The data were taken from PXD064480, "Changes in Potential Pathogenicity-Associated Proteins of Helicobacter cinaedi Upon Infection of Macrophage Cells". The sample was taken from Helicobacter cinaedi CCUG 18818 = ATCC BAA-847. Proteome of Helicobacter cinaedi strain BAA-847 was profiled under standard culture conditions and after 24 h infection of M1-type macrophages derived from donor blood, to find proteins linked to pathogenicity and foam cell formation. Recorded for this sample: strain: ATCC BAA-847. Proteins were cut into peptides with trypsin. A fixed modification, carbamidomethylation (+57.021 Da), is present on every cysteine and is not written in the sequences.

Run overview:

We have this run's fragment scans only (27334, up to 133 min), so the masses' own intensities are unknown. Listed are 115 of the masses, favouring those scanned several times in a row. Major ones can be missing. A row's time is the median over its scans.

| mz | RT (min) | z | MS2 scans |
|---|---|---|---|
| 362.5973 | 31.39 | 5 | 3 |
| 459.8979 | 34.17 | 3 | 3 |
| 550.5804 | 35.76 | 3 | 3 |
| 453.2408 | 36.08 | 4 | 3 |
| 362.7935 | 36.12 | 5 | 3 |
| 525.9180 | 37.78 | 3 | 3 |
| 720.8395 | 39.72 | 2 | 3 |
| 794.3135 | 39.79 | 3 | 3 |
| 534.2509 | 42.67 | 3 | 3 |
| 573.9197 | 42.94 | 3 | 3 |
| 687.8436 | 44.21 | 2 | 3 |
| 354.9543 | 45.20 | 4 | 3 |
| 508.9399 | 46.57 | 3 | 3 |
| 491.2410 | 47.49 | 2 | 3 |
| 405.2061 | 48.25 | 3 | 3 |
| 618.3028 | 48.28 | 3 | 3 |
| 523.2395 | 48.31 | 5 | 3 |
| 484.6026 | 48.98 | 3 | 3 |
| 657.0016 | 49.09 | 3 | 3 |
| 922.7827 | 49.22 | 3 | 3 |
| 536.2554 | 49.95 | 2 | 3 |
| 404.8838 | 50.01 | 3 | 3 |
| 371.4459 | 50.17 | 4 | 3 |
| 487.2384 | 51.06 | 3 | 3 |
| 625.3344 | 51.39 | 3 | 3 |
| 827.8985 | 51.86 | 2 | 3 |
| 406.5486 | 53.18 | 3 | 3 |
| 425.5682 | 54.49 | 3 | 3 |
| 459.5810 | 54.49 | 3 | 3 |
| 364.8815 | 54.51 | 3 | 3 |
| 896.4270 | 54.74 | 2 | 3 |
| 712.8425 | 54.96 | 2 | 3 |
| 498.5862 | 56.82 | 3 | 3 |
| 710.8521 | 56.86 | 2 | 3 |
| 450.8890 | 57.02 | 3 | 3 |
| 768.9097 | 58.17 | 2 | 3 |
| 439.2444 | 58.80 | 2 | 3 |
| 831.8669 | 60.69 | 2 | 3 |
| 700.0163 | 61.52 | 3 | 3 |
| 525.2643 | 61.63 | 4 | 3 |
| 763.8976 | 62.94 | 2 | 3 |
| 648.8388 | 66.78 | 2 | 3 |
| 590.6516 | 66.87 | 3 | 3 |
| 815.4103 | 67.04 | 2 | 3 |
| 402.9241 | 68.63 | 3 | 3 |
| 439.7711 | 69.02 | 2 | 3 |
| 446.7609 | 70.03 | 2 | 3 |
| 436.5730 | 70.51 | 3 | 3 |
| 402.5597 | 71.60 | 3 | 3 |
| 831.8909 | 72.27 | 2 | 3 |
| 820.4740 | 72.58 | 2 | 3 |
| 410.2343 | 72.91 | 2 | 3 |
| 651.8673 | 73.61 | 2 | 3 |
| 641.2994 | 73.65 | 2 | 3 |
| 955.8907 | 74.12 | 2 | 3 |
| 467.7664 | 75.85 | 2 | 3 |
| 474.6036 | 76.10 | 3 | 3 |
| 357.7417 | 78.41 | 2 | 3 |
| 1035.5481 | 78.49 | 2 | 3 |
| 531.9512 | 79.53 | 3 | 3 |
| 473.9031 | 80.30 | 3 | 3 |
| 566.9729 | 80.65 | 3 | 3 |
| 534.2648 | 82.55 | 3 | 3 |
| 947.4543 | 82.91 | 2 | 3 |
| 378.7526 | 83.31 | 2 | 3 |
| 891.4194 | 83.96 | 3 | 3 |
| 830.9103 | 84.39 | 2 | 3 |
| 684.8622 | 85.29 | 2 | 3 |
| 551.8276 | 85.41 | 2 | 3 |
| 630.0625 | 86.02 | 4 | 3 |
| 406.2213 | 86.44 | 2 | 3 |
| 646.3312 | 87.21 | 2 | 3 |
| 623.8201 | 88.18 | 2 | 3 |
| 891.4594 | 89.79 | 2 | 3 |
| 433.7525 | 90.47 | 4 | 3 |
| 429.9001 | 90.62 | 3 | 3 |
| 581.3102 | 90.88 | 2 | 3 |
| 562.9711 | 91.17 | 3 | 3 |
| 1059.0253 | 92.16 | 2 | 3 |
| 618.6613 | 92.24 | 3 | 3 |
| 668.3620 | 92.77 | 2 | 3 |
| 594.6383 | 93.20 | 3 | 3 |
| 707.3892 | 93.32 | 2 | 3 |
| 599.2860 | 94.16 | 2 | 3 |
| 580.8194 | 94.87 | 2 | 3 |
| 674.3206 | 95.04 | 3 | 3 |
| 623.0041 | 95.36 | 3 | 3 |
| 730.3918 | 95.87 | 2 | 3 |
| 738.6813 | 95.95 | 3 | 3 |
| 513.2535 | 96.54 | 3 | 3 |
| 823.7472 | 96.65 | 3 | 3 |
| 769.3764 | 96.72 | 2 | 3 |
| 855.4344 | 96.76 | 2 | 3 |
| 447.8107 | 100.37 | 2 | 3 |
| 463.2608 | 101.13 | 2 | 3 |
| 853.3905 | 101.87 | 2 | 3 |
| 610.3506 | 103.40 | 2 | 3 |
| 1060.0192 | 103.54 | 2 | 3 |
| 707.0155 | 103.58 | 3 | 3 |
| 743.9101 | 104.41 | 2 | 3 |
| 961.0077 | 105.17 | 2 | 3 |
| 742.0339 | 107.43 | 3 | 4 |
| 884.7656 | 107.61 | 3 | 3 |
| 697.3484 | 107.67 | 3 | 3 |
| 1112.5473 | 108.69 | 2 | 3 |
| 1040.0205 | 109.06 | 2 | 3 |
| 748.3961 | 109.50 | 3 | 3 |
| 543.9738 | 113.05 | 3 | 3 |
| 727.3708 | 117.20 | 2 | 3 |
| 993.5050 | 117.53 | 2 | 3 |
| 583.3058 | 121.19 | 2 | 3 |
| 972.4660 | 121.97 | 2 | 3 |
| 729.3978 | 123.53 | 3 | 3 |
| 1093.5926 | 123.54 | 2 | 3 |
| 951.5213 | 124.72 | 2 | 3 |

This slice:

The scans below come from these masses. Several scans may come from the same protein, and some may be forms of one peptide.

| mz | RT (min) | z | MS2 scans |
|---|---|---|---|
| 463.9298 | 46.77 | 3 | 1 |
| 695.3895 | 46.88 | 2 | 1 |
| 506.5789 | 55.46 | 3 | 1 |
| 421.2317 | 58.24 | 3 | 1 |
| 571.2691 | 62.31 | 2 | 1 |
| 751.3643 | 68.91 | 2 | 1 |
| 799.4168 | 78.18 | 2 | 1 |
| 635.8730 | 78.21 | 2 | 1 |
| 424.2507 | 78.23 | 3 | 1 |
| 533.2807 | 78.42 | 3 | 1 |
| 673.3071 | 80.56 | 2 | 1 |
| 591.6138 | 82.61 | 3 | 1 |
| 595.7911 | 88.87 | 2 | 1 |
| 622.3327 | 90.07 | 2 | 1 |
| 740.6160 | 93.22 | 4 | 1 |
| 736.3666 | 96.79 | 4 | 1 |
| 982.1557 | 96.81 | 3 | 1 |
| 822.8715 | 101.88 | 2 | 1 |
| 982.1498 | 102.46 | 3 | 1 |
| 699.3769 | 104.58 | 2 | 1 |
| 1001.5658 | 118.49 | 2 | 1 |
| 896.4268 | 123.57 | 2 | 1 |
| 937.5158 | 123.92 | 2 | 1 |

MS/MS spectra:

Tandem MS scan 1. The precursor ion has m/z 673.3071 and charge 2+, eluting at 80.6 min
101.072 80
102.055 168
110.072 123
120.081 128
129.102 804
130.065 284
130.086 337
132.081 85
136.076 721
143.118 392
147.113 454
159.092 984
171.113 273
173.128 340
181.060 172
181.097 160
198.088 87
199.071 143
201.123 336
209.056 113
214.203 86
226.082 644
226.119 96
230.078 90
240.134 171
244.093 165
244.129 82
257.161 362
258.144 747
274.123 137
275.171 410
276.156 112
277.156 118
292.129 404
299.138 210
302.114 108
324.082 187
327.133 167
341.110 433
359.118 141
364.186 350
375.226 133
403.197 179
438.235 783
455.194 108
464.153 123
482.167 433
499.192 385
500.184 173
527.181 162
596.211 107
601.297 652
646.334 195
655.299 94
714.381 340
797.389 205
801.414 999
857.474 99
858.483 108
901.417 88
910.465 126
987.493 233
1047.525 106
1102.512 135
Top hit: ENDWSLYYQK - near certain, 99%
Fragment assignments: 147.113 y1, 275.171 y2, 438.235 y3, 601.297 y4, 714.381 y5, 801.414 y6, 987.493 y7, 1102.512 y8, 244.093 b2, 359.118 b3, 129.102 y1-H2O, 130.086 y1-NH3, 257.161 y2-H2O, 258.144 y2-NH3, 226.082 b2-H2O, 341.110 b3-H2O, 102.055 a1, 173.128 int SL-CO, 201.123 int SL, 230.078 int ND, 277.156 int LY, 292.129 int YQ, 299.138 int YY-CO, 302.114 int DW, 327.133 int YY, 364.186 int SLY, 455.194 int YYQ, 101.072 imm Q, 136.076 imm Y, 159.092 imm W
Apparently also in the isolation window: VASGEAGGITQHIGAYMVEK [z=3] - 171.113 b2, 276.156 y2, 375.226 y3, 797.389 y7, 910.465 y8, 1047.525 y9

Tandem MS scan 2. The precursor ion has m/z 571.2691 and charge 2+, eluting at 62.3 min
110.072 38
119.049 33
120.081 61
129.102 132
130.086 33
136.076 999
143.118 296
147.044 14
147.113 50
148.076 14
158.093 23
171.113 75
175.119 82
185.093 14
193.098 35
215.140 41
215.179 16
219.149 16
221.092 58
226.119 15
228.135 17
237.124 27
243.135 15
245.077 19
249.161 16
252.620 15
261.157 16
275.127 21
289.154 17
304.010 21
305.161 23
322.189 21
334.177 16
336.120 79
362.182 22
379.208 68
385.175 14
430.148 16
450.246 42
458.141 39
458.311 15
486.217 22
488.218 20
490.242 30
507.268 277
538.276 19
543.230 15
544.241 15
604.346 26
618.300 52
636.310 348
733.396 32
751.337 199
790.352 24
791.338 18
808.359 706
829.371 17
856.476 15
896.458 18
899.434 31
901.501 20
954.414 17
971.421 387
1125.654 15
Top hit: GLYGDEGAGFR - near certain, 99%
Fragment assignments: 175.119 y1, 322.189 y2, 379.208 y3, 450.246 y4, 507.268 y5, 636.310 y6, 751.337 y7, 808.359 y8, 971.421 y9, 486.217 y9²⁺, 171.113 b2, 334.177 b3, 158.093 y1-NH3, 305.161 y2-NH3, 362.182 y3-NH3, 490.242 y5-NH3, 618.300 y6-H2O, 790.352 y8-H2O, 791.338 y8-NH3, 488.218 b5-H2O, 143.118 a2, 193.098 int YG-CO, 221.092 int YG, 245.077 int DE, 336.120 int YGD, 120.081 imm F, 136.076 imm Y

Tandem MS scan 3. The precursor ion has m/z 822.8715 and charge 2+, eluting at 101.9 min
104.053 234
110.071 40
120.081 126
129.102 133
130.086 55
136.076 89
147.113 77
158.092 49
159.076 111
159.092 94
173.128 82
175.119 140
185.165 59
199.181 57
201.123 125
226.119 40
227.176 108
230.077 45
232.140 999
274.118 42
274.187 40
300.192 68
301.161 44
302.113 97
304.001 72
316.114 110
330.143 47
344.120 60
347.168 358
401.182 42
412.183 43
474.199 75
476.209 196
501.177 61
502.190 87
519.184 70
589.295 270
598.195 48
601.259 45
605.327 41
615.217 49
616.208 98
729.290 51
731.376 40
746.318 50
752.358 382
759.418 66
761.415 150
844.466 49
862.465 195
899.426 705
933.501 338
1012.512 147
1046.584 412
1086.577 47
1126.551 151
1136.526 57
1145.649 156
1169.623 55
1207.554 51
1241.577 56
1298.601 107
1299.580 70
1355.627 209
Top hit: TGMGGDNIFYLEN[+0.9840]GR - near certain, 99%
Fragment assignments: 175.119 y1, 232.140 y2, 347.168 y3, 476.209 y4, 589.295 y5, 752.358 y6, 899.426 y7, 1012.512 y8, 1126.551 y9, 1241.577 y10, 1298.601 y11, 1355.627 y12, 159.076 b2, 519.184 b6, 746.318 b8, 158.092 y1-NH3, 330.143 y3-NH3, 501.177 b6-H2O, 615.217 b7-H2O, 616.208 b7-NH3, 729.290 b8-NH3, 230.077 int DN, 344.120 int GGDN, 104.053 imm M, 120.081 imm F, 136.076 imm Y

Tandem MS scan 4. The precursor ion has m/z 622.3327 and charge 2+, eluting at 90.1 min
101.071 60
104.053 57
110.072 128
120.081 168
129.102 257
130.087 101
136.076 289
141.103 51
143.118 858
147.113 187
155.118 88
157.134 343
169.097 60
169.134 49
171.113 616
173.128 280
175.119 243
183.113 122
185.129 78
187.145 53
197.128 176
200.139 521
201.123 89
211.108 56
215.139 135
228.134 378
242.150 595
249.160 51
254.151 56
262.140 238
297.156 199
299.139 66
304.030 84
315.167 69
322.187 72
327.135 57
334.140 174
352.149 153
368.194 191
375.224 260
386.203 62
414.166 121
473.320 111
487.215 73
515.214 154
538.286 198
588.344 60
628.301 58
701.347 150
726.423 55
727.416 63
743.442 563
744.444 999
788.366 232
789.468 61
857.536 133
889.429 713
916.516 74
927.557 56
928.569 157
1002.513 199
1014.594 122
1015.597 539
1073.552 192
Top hit: GLAITSYYIDK - near certain, 99%
Fragment assignments: 147.113 y1, 262.140 y2, 375.224 y3, 538.286 y4, 701.347 y5, 889.429 y7, 1002.513 y8, 1073.552 y9, 171.113 b2, 242.150 b3, 129.102 y1-H2O, 130.087 y1-NH3, 143.118 a2, 334.140 int TSY-H2O, 352.149 int TSY, 414.166 int SYY, 515.214 int TSYY, 136.076 imm Y
Apparently also in the isolation window: NLSAIPAISVTR [z=2] - 175.119 y1, 228.134 b2, 315.167 b3, 386.203 b4, 743.442 y7, 927.557 y9, 1014.594 y10

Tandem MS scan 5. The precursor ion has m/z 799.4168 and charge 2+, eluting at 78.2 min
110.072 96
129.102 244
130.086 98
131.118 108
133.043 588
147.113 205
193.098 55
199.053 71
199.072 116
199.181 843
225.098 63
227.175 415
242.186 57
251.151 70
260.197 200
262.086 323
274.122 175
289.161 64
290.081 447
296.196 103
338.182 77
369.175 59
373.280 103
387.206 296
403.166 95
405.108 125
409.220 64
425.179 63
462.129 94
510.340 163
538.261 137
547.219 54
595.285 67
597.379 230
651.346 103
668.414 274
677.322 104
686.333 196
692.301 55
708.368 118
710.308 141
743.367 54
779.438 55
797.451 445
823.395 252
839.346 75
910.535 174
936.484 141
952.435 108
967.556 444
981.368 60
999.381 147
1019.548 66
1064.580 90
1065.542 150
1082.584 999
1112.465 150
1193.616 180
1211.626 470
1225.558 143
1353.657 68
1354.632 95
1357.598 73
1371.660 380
Top hit: ILCEN[+0.9840]GIEASHILK - near certain, 99%
Fragment assignments: 147.113 y1, 260.197 y2, 373.280 y3, 510.340 y4, 668.414 y6, 797.451 y7, 910.535 y8, 967.556 y9, 1082.584 y10, 1211.626 y11, 1371.660 y12, 686.333 y12²⁺, 227.175 b2, 387.206 b3, 1225.558 b11, 129.102 y1-H2O, 130.086 y1-NH3, 242.186 y2-H2O, 779.438 y7-H2O, 1064.580 y10-H2O, 1193.616 y11-H2O, 1353.657 y12-H2O, 1354.632 y12-NH3, 677.322 y12-H2O²⁺, 199.181 a2, 225.098 int SH, 251.151 int HI, 262.086 int CE-CO, 274.122 int LC, 290.081 int CE, 338.182 int SHI, 403.166 int LCE, 405.108 int CEN[+0.9840], 409.220 int ASHI, 425.179 int EASH, 462.129 int CEN[+0.9840]G, 110.072 imm H, 133.043 imm C(cam)

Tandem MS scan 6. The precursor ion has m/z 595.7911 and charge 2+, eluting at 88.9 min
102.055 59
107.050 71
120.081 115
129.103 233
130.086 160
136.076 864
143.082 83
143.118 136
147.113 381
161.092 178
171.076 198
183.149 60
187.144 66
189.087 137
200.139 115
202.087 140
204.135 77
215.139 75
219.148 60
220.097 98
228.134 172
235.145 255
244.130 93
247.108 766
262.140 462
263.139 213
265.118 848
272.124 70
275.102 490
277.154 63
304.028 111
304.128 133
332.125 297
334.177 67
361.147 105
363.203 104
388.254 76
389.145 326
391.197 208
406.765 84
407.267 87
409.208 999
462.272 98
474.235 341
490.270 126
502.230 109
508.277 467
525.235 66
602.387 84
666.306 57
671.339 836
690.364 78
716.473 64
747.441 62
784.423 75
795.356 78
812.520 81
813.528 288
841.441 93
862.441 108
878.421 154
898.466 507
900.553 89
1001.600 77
Top hit: EYGGIYVFDK - near certain, 99%
Fragment assignments: 147.113 y1, 262.140 y2, 409.208 y3, 508.277 y4, 671.339 y5, 784.423 y6, 841.441 y7, 898.466 y8, 129.103 y1-H2O, 130.086 y1-NH3, 244.130 y2-H2O, 391.197 y3-H2O, 490.270 y4-H2O, 275.102 b2-H2O, 332.125 b3-H2O, 389.145 b4-H2O, 502.230 b5-H2O, 102.055 a1, 265.118 a2, 228.134 int GGI, 235.145 int YV-CO, 263.139 int YV, 277.154 int IY, 334.177 int GIY, 525.235 int YVFD, 120.081 imm F, 136.076 imm Y

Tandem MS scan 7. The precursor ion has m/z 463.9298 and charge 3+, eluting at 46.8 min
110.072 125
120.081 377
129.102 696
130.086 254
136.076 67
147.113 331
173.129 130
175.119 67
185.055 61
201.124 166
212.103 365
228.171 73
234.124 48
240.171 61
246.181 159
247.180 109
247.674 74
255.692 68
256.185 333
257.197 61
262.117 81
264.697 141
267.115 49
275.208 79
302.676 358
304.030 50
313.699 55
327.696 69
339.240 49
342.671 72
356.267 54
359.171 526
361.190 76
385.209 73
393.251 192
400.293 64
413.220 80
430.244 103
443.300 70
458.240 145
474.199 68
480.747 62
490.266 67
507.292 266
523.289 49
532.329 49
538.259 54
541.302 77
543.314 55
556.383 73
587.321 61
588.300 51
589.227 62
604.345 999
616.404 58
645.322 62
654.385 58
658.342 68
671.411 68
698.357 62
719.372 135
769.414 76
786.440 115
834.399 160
Top hit: KKVSLDDPNFVK - near certain, 99%
Fragment assignments: 147.113 y1, 246.181 y2, 393.251 y3, 507.292 y4, 604.345 y5, 302.676 y5²⁺, 719.372 y6, 834.399 y7, 257.197 b2, 129.102 b2²⁺, 356.267 b3, 443.300 b4, 556.383 b5, 671.411 b6, 786.440 b7, 130.086 y1-NH3, 228.171 y2-H2O, 490.266 y4-NH3, 587.321 y5-NH3, 240.171 b2-NH3, 339.240 b3-NH3, 654.385 b6-NH3, 327.696 b6-NH3²⁺, 769.414 b7-NH3, 385.209 b7-NH3²⁺, 173.129 int SL-CO, 201.124 int SL, 212.103 int PN, 234.124 int NF-CO, 262.117 int NF, 359.171 int PNF, 361.190 int NFV, 458.240 int PNFV, 474.199 int DPNF, 120.081 imm F

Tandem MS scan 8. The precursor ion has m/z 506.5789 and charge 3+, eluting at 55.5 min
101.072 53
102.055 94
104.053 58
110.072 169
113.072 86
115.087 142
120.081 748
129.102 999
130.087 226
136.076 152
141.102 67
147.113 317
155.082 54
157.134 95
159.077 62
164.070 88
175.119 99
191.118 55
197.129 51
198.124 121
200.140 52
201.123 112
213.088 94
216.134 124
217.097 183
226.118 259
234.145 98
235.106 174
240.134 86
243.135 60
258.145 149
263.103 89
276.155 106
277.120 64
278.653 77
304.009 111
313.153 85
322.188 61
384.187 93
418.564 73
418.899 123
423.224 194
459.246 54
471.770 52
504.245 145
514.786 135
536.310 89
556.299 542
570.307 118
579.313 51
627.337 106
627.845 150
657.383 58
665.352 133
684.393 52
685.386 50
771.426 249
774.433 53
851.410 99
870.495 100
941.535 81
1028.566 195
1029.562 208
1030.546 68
Top hit: VKEYM[+15.9949]GEEIFEK - near certain, 99%
Fragment assignments: 147.113 y1, 276.155 y2, 423.224 y3, 536.310 y4, 665.352 y5, 851.410 y7, 129.102 y1-H2O, 130.087 y1-NH3, 258.145 y2-H2O, 102.055 imm E, 104.053 imm M, 120.081 imm F, 136.076 imm Y

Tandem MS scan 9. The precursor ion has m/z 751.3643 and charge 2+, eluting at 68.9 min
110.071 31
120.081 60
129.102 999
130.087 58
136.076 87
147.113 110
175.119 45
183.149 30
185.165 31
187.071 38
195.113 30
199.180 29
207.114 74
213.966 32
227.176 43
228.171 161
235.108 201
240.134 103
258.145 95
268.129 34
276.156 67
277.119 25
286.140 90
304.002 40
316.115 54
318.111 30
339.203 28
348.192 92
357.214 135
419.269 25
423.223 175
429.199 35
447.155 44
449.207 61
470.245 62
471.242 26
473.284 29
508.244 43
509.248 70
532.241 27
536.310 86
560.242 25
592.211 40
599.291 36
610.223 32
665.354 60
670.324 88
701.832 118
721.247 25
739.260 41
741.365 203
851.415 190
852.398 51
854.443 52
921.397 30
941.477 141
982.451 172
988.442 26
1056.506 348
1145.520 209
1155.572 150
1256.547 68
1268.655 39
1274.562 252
Relative to scan 8, the neutral mass is about 16.00 Da lighter. Shared peaks include scan 8's y1, y2, y3, y4, y5 and y7.
Top hit: VKEYMGEEIFEK - near certain, 99%
Fragment assignments: 147.113 y1, 276.156 y2, 423.223 y3, 536.310 y4, 665.354 y5, 851.415 y7, 982.451 y8, 1145.520 y9, 1274.562 y10, 701.832 y11²⁺, 228.171 b2, 357.214 b3, 129.102 y1-H2O, 130.087 y1-NH3, 258.145 y2-H2O, 1256.547 y10-H2O, 339.203 b3-H2O, 316.115 int GEE, 318.111 int MGE, 429.199 int GEEI, 447.155 int MGEE, 120.081 imm F, 136.076 imm Y

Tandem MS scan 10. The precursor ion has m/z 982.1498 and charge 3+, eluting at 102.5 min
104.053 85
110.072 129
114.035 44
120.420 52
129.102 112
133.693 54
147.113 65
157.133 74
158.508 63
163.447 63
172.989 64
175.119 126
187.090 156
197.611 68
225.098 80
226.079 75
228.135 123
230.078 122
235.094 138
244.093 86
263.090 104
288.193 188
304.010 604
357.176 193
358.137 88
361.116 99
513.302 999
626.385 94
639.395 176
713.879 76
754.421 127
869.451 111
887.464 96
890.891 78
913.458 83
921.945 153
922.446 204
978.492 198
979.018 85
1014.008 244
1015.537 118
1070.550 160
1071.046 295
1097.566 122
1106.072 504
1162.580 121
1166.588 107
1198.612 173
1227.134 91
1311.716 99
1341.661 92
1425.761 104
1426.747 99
Top hit: MMNNQ[+0.9840]IALAINTSDNLSNKDDTHLIR at M+1 - long shot, 35%; else MMNN[+0.9840]QIALAINTSDNLSNKDDTHLIR at M+1 - long shot, 25%; else MMN[+0.9840]NQIALAINTSDNLSNKDDTHLIR at M+1 - long shot, 25%
Fragment assignments, taking the likeliest candidate: 175.119 y1, 639.395 y5, 754.421 y6, 869.451 y7, 1198.612 y10, 1311.716 y11, 1425.761 y12, 921.945 y16²⁺, 978.492 y17²⁺, 1014.008 y18²⁺, 1070.550 y19²⁺, 1106.072 y20²⁺, 1227.134 y22²⁺, 263.090 b2, 1097.566 y20-NH3²⁺, 235.094 a2, 357.176 int NQ[+0.9840]I, 358.137 int NNQ[+0.9840], 104.053 imm M, 110.072 imm H, 922.446 y16²⁺ 13C, 1071.046 y19²⁺ 13C

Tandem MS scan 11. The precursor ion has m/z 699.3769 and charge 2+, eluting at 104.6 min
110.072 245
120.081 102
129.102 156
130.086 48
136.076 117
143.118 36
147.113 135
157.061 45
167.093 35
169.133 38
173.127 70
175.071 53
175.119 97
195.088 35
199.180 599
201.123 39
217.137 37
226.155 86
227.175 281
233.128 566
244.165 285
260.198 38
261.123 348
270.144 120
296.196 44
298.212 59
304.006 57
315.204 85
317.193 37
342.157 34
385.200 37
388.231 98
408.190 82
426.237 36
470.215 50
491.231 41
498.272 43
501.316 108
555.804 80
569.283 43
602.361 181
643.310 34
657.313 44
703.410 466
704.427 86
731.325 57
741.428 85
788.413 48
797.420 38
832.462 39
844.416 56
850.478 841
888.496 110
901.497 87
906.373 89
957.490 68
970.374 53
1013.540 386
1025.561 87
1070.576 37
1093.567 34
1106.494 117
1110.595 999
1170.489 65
Top hit: SSIPYFTTLAAAR - near certain, 99%
Fragment assignments: 175.119 y1, 317.193 y3, 388.231 y4, 501.316 y5, 602.361 y6, 703.410 y7, 850.478 y8, 1013.540 y9, 1110.595 y10, 555.804 y10²⁺, 175.071 b2, 832.462 y8-H2O, 498.272 y9-H2O²⁺, 1093.567 y10-NH3, 157.061 b2-H2O, 270.144 b3-H2O, 173.127 int SI-CO, 201.123 int SI, 233.128 int PY-CO, 261.123 int PY, 408.190 int PYF, 120.081 imm F, 136.076 imm Y

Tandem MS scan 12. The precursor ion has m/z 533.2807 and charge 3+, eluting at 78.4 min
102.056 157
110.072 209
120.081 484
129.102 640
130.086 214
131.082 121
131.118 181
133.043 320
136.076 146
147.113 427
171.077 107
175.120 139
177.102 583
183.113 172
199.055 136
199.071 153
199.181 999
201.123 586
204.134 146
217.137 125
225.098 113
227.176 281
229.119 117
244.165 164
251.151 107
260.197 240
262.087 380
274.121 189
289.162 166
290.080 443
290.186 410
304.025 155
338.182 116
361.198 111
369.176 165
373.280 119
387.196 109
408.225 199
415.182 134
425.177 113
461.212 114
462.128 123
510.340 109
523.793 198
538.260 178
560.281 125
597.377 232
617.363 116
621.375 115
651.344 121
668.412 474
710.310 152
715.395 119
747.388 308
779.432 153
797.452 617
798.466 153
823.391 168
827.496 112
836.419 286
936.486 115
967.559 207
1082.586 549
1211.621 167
Same neutral mass as scan 5, in a different charge state and at about the same time. Recurring here: that scan's y2, y3, y4, y6, y7, y9, y10 and y11.
Top hit: ILCEN[+0.9840]GIEASHILK - near certain, 99%
Fragment assignments: 147.113 y1, 260.197 y2, 373.280 y3, 510.340 y4, 597.377 y5, 668.412 y6, 797.452 y7, 967.559 y9, 1082.586 y10, 1211.621 y11, 227.176 b2, 129.102 y1-H2O, 130.086 y1-NH3, 290.186 y5-H2O²⁺, 199.181 a2, 338.182 int SHI, 415.182 int EN[+0.9840]GI, 425.177 int EASH, 462.128 int CEN[+0.9840]G, 102.056 imm E, 110.072 imm H, 133.043 imm C(cam)

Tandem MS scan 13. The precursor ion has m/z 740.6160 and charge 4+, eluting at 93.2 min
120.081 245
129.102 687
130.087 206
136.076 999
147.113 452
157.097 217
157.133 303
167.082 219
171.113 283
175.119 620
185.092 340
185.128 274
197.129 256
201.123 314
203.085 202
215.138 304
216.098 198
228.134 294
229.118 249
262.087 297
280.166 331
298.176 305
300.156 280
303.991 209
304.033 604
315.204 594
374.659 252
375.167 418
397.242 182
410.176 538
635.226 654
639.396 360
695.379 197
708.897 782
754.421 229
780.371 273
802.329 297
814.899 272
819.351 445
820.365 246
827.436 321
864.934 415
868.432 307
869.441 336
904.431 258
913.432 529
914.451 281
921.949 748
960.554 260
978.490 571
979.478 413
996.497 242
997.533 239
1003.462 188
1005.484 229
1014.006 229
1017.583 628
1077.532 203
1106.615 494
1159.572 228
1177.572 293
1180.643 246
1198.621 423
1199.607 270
Top hit: M[+15.9949]MNNQIALAINTSDNLSNKDDTHLIR at M+1 - likely, 65%; else MM[+15.9949]NNQIALAINTSDNLSNKDDTHLIR at M+1 - long shot, 25%
Too few site-determining ions to place the modification firmly.
Fragment assignments, taking the likeliest candidate: 175.119 y1, 639.396 y5, 754.421 y6, 869.441 y7, 997.533 y8, 1198.621 y10, 864.934 y15²⁺, 921.949 y16²⁺, 978.490 y17²⁺, 1014.006 y18²⁺, 635.226 b5, 819.351 b7, 1003.462 b9, 913.432 y16-NH3²⁺, 1005.484 y18-NH3²⁺, 802.329 b7-NH3, 868.432 b8-CH4SO

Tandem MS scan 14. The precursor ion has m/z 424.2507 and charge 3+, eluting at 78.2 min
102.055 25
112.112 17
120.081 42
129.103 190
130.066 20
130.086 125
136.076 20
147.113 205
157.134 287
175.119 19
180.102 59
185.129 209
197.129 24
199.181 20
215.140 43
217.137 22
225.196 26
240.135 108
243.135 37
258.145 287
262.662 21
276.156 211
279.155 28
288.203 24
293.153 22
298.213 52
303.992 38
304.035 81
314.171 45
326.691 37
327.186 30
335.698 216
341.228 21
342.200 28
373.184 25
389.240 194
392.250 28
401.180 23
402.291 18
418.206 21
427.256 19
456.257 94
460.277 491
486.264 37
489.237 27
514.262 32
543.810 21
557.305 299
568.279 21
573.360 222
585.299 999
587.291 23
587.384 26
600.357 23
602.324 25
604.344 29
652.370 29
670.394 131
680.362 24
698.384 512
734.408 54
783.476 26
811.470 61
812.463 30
Top hit: AIRDEIIALEK - near certain, 99%
Fragment assignments: 147.113 y1, 276.156 y2, 389.240 y3, 460.277 y4, 573.360 y5, 543.810 y9²⁺, 600.357 y10²⁺, 185.129 b2, 341.228 b3, 456.257 b4, 585.299 b5, 293.153 b5²⁺, 698.384 b6, 811.470 b7, 129.103 y1-H2O, 130.086 y1-NH3, 258.145 y2-H2O, 130.066 y2-NH3²⁺, 568.279 b5-NH3, 157.134 a2, 557.305 a5, 670.394 a6, 783.476 a7, 215.140 int EI-CO, 243.135 int EI, 298.213 int IIA, 314.171 int ALE, 401.180 int RDE, 427.256 int EIIA, 514.262 int IRDE, 102.055 imm E

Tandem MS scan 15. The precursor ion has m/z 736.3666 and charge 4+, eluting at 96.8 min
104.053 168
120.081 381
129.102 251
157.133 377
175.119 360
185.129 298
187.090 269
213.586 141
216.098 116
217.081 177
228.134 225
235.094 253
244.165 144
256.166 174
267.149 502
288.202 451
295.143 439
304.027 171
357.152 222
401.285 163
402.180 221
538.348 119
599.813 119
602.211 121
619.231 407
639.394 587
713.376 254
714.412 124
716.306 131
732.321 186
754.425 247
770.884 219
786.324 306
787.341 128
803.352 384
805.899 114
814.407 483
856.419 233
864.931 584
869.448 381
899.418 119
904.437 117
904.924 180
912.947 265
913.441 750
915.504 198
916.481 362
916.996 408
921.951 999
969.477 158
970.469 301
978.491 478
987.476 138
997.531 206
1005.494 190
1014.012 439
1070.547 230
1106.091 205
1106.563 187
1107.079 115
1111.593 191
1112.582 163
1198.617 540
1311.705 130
Top hit: MMNNQIALAINTSDNLSNKDDTHLIR - near certain, 99%
Fragment assignments: 175.119 y1, 288.202 y2, 401.285 y3, 538.348 y4, 639.394 y5, 754.425 y6, 869.448 y7, 997.531 y8, 1111.593 y9, 1198.617 y10, 599.813 y10²⁺, 1311.705 y11, 713.376 y12²⁺, 770.884 y13²⁺, 814.407 y14²⁺, 864.931 y15²⁺, 921.951 y16²⁺, 978.491 y17²⁺, 1014.012 y18²⁺, 1070.547 y19²⁺, 1106.091 y20²⁺, 619.231 b5, 732.321 b6, 803.352 b7, 987.476 b9, 805.899 y14-NH3²⁺, 856.419 y15-NH3²⁺, 912.947 y16-H2O²⁺, 913.441 y16-NH3²⁺, 1005.494 y18-NH3²⁺, 602.211 b5-NH3, 786.324 b7-NH3, 899.418 b8-NH3, 969.477 b9-H2O, 235.094 a2, 157.133 int IA-CO, 185.129 int IA, 216.098 int NT, 217.081 int DT, 228.134 int IN, 256.166 int ALA, 357.152 int NNQ, 104.053 imm M

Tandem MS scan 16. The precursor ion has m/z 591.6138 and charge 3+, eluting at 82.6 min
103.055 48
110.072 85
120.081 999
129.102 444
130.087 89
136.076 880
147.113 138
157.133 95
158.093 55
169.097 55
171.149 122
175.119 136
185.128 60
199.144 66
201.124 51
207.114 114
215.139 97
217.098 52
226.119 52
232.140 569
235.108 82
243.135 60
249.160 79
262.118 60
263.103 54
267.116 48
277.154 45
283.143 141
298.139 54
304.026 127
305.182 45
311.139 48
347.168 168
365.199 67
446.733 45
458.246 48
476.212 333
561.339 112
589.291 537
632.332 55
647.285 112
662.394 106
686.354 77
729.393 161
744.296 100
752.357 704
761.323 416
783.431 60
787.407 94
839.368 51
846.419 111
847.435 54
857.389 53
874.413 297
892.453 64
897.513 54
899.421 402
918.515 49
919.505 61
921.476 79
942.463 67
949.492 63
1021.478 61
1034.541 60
Relative to scan 3, this peptide measures about 128.09 Da heavier. Shared peaks include scan 3's y1, y2, y3, y4, y5, y6 and y7. Shifted by that mass: scan 3's b6 to 647.285 (b7 here), b8 to 874.413 (b9 here).
Top hit: KTGMGGDNIFYLEN[+0.9840]GR - near certain, 99%
Fragment assignments: 175.119 y1, 232.140 y2, 347.168 y3, 476.212 y4, 589.291 y5, 752.357 y6, 899.421 y7, 647.285 b7, 761.323 b8, 874.413 b9, 1021.478 b10, 158.093 y1-NH3, 744.296 b8-NH3, 857.389 b9-NH3, 846.419 a9, 215.139 int LE-CO, 243.135 int LE, 249.160 int YL-CO, 277.154 int YL, 283.143 int FY-CO, 311.139 int FY, 120.081 imm F, 136.076 imm Y

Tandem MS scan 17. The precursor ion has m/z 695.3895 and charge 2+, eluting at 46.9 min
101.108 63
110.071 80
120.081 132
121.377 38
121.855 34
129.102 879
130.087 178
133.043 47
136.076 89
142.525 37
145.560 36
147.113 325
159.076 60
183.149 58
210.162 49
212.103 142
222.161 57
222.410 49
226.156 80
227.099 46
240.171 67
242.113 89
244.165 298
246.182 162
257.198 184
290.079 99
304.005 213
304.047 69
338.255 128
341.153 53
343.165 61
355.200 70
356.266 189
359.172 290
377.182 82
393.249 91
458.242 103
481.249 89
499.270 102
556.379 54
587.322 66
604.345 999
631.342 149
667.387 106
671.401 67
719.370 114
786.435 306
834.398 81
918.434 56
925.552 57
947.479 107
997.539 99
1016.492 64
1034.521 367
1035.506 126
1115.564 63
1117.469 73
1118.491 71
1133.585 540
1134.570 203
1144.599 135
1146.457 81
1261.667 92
Same neutral mass as scan 7, in a different charge state and at about the same time. The peaks in common include that scan's b6, b7, y1, y2, y3, y5, y6 and y7.
Top hit: KKVSLDDPNFVK - near certain, 99%
Fragment assignments: 147.113 y1, 246.182 y2, 393.249 y3, 604.345 y5, 719.370 y6, 834.398 y7, 947.479 y8, 1034.521 y9, 1133.585 y10, 1261.667 y11, 631.342 y11²⁺, 257.198 b2, 356.266 b3, 556.379 b5, 671.401 b6, 786.435 b7, 997.539 b9, 499.270 b9²⁺, 1144.599 b10, 129.102 y1-H2O, 130.087 y1-NH3, 587.322 y5-NH3, 1115.564 y10-H2O, 240.171 b2-NH3, 338.255 b3-H2O, 101.108 a1, 212.103 int PN, 359.172 int PNF, 458.242 int PNFV, 120.081 imm F

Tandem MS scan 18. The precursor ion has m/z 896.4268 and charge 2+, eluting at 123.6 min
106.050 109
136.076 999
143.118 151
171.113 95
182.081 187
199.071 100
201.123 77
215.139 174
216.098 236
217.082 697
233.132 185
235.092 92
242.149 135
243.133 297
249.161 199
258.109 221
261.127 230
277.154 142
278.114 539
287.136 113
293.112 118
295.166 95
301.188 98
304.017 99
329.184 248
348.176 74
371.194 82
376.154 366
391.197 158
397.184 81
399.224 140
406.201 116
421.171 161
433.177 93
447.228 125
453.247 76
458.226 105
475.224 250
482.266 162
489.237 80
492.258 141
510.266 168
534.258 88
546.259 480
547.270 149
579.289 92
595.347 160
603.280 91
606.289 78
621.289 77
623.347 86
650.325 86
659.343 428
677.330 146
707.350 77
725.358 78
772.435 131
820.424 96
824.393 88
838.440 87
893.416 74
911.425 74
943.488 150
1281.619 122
Top hit: YNLSQAFSLQEYLES - near certain, 99%
Fragment assignments: 106.050 y1, 235.092 y2, 348.176 y3, 278.114 b2, 391.197 b3, 606.289 b5, 677.330 b6, 824.393 b7, 911.425 b8, 1281.619 b11, 217.082 y2-H2O, 893.416 b8-H2O, 287.136 int SQA, 329.184 int LSQ, 371.194 int LQE, 421.171 int QEY, 458.226 int SLQE, 534.258 int LQEY, 136.076 imm Y

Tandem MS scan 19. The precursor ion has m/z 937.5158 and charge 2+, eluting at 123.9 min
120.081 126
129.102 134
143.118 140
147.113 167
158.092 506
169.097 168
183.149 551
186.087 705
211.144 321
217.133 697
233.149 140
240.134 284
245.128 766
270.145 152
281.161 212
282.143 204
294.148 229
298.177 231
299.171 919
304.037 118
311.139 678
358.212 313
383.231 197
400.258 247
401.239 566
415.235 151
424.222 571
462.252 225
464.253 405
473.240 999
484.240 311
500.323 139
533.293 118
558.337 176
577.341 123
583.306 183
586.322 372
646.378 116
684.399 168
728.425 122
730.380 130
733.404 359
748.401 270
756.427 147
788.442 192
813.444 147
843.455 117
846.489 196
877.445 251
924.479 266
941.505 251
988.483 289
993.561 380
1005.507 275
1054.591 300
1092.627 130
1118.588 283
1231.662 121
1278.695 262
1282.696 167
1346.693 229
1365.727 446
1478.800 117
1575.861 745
Top hit: NALPLSGEVFLSLASLDK - near certain, 99%
Fragment assignments: 147.113 y1, 462.252 y4, 533.293 y5, 646.378 y6, 733.404 y7, 846.489 y8, 993.561 y9, 1092.627 y10, 1278.695 y12, 1365.727 y13, 1478.800 y14, 1575.861 y15, 788.442 y15²⁺, 186.087 b2, 299.171 b3, 129.102 y1-H2O, 281.161 b3-H2O, 282.143 b3-NH3, 158.092 a2, 298.177 int PLS, 484.240 int PLSGE, 583.306 int PLSGEV, 120.081 imm F

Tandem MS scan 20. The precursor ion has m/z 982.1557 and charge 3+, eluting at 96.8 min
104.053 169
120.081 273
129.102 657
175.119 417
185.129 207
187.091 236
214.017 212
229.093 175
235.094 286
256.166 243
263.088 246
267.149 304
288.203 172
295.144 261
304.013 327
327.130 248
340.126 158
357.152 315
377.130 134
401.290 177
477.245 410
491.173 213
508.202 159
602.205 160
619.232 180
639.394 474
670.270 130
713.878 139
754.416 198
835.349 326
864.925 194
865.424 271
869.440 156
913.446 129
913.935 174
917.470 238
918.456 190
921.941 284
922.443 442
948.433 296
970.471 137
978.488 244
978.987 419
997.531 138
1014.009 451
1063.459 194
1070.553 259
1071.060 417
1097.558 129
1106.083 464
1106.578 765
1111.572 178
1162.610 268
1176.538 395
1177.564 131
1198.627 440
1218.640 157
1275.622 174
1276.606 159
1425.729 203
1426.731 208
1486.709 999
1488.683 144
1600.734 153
Top hit: MMNNQIALAINTSDNLSNKDDTHLIR at M+2 - near certain, 99%
Fragment assignments: 175.119 y1, 288.203 y2, 401.290 y3, 639.394 y5, 754.416 y6, 869.440 y7, 997.531 y8, 1111.572 y9, 1198.627 y10, 1425.729 y12, 864.925 y15²⁺, 921.941 y16²⁺, 978.488 y17²⁺, 1014.009 y18²⁺, 1070.553 y19²⁺, 1106.083 y20²⁺, 1162.610 y21²⁺, 263.088 b2, 377.130 b3, 491.173 b4, 619.232 b5, 913.446 y16-NH3²⁺, 1097.558 y20-NH3²⁺, 602.205 b5-NH3, 235.094 a2, 256.166 int ALA, 357.152 int NNQ, 104.053 imm M, 865.424 y15²⁺ 13C, 922.443 y16²⁺ 13C, 978.987 y17²⁺ 13C, 1071.060 y19²⁺ 13C, 1106.578 y20²⁺ 13C, 1426.731 y12 13C

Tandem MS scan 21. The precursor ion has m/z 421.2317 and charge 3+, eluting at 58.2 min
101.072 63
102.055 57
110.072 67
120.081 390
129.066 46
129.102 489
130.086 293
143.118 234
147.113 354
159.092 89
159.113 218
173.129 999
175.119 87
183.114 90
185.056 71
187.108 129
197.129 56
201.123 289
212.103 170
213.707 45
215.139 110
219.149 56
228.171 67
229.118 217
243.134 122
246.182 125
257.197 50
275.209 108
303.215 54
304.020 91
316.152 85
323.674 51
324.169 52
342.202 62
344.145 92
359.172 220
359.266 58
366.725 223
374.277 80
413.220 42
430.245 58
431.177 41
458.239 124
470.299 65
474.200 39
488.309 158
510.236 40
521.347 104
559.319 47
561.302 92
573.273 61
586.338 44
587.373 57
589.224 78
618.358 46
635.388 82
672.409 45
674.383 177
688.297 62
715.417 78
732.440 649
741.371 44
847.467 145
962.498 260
Top hit: VSLDDPNFVKK - near certain, 99%
Fragment assignments: 147.113 y1, 275.209 y2, 374.277 y3, 521.347 y4, 635.388 y5, 732.440 y6, 366.725 y6²⁺, 847.467 y7, 962.498 y8, 187.108 b2, 129.102 y1-H2O, 130.086 y1-NH3, 257.197 y2-H2O, 618.358 y5-NH3, 715.417 y6-NH3, 159.113 a2, 316.152 int SLD, 344.145 int LDD, 359.172 int PNF, 431.177 int SLDD, 458.239 int PNFV, 474.200 int DPNF, 586.338 int PNFVK, 120.081 imm F

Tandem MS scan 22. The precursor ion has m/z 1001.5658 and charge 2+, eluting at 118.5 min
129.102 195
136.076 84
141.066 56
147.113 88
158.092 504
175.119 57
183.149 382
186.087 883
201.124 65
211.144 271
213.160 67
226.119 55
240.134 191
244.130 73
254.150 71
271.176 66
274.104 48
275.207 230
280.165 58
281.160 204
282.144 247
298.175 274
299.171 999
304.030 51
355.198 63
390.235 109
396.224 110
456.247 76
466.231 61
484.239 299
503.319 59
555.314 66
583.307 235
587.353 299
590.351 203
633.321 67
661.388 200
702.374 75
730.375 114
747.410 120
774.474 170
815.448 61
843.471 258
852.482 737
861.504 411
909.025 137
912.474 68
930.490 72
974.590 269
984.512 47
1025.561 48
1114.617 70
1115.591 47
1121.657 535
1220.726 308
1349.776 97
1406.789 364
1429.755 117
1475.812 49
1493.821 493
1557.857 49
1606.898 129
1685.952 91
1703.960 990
Relative to scan 19, the neutral mass is about 128.10 Da heavier. The peaks in common include that scan's b2, b3 and y1. Moved by the same mass: scan 19's y4 to 590.351 (y5 here), y5 to 661.388 (y6 here), y6 to 774.474 (y7 here), y7 to 861.504 (y8 here), y8 to 974.590 (y9 here).
Top hit: NALPLSGEVFLSLASLDKK - near certain, 99%
Fragment assignments: 147.113 y1, 275.207 y2, 390.235 y3, 503.319 y4, 590.351 y5, 661.388 y6, 774.474 y7, 861.504 y8, 974.590 y9, 1121.657 y10, 1220.726 y11, 1349.776 y12, 1406.789 y13, 1493.821 y14, 747.410 y14²⁺, 1606.898 y15, 1703.960 y16, 852.482 y16²⁺, 909.025 y17²⁺, 186.087 b2, 299.171 b3, 396.224 b4, 129.102 y1-H2O, 1475.812 y14-H2O, 1685.952 y16-H2O, 843.471 y16-H2O²⁺, 281.160 b3-H2O, 282.144 b3-NH3, 158.092 a2, 271.176 a3, 183.149 int LP-CO, 201.124 int LS, 211.144 int LP, 244.130 int DK, 274.104 int SGE, 280.165 int PLS-H2O, 298.175 int PLS, 355.198 int PLSG, 484.239 int PLSGE, 583.307 int PLSGEV

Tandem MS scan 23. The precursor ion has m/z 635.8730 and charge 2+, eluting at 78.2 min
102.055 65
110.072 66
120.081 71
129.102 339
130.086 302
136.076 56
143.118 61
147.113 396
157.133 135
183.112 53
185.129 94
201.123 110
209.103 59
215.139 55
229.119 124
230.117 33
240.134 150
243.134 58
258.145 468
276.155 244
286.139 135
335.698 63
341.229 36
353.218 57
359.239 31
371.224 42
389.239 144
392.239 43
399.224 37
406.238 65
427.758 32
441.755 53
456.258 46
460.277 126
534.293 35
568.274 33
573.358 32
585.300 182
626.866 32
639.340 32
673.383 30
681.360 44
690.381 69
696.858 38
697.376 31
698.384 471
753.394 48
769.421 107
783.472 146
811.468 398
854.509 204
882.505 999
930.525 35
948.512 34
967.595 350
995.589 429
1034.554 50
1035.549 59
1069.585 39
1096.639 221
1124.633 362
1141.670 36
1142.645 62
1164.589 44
Same neutral mass as scan 14, at another charge and at about the same time. Shared peaks include scan 14's b5, b6, b7, y1, y2, y3, y4 and y5.
Top hit: AIRDEIIALEK - near certain, 99%
Fragment assignments: 147.113 y1, 276.155 y2, 389.239 y3, 460.277 y4, 573.358 y5, 185.129 b2, 341.229 b3, 456.258 b4, 585.300 b5, 698.384 b6, 811.468 b7, 406.238 b7²⁺, 882.505 b8, 441.755 b8²⁺, 995.589 b9, 1124.633 b10, 129.102 y1-H2O, 130.086 y1-NH3, 258.145 y2-H2O, 1069.585 y9-NH3, 568.274 b5-NH3, 681.360 b6-NH3, 157.133 a2, 783.472 a7, 854.509 a8, 967.595 a9, 1096.639 a10, 626.866 precursor-H2O²⁺, 215.139 int EI-CO, 243.134 int EI, 102.055 imm E

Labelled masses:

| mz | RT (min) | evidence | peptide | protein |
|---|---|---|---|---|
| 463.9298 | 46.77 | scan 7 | KKVSLDDPNFVK | Uncharacterized protein (A0AAI8MJU1) |
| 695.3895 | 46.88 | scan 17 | KKVSLDDPNFVK | Uncharacterized protein (A0AAI8MJU1) |
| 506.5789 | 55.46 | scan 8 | VKEYM[+15.9949]GEEIFEK | Uncharacterized protein (A0AAI8MJU1) |
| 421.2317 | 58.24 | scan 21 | VSLDDPNFVKK | Uncharacterized protein (A0AAI8MJU1) |
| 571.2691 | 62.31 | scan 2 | GLYGDEGAGFR | Uncharacterized protein (A0AAI8MJU1) |
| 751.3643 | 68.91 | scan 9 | VKEYMGEEIFEK | Uncharacterized protein (A0AAI8MJU1) |
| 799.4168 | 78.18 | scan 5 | ILCEN[+0.9840]GIEASHILK | carB |
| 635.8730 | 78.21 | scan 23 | AIRDEIIALEK | Uncharacterized protein (A0AAI8MJU1) |
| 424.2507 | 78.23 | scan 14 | AIRDEIIALEK | Uncharacterized protein (A0AAI8MJU1) |
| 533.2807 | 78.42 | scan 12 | ILCEN[+0.9840]GIEASHILK | carB |
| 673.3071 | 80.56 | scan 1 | ENDWSLYYQK | Uncharacterized protein (A0AAI8MJU1) |
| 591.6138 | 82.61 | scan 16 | KTGMGGDNIFYLEN[+0.9840]GR | Uncharacterized protein (A0AAI8MJU1) |
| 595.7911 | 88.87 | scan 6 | EYGGIYVFDK | Uncharacterized protein (A0AAI8MJU1) |
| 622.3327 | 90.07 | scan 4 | GLAITSYYIDK | Uncharacterized protein (A0AAI8MJU1) |
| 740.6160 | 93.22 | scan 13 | M[+15.9949]MNNQIALAINTSDNLSNKDDTHLIR at M+1 (site uncertain) | carB |
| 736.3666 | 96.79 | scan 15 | MMNNQIALAINTSDNLSNKDDTHLIR | carB |
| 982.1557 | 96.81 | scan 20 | MMNNQIALAINTSDNLSNKDDTHLIR at M+2 | carB |
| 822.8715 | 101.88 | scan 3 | TGMGGDNIFYLEN[+0.9840]GR | Uncharacterized protein (A0AAI8MJU1) |
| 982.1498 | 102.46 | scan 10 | MMNNQ[+0.9840]IALAINTSDNLSNKDDTHLIR at M+1 (uncertain) | carB |
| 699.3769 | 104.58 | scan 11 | SSIPYFTTLAAAR | carB |
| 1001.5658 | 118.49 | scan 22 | NALPLSGEVFLSLASLDKK | carB |
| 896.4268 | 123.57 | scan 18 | YNLSQAFSLQEYLES | carB |
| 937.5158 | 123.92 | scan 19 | NALPLSGEVFLSLASLDK | carB |

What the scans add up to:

- Scans 1, 2, 3, 4, 6, 7, 8, 9, 14, 16, 17, 21 and 23: 10 peptides of Uncharacterized protein (HCBAA847_1592, A0AAI8MJU1). These scans cover residues 38-58, 65-77, 106-127, 131-141, 162-172 and 178-193 of its 205 residues.
- Scans 5, 10, 11, 12, 13, 15, 18, 19, 20 and 22: 6 peptides of Carbamoyl phosphate synthase large chain (carB, A0AAI8QGU9). These scans cover residues 1095-1113, 1138-1151, 1163-1188, 1194-1206 and 1218-1232 of its 1232 residues.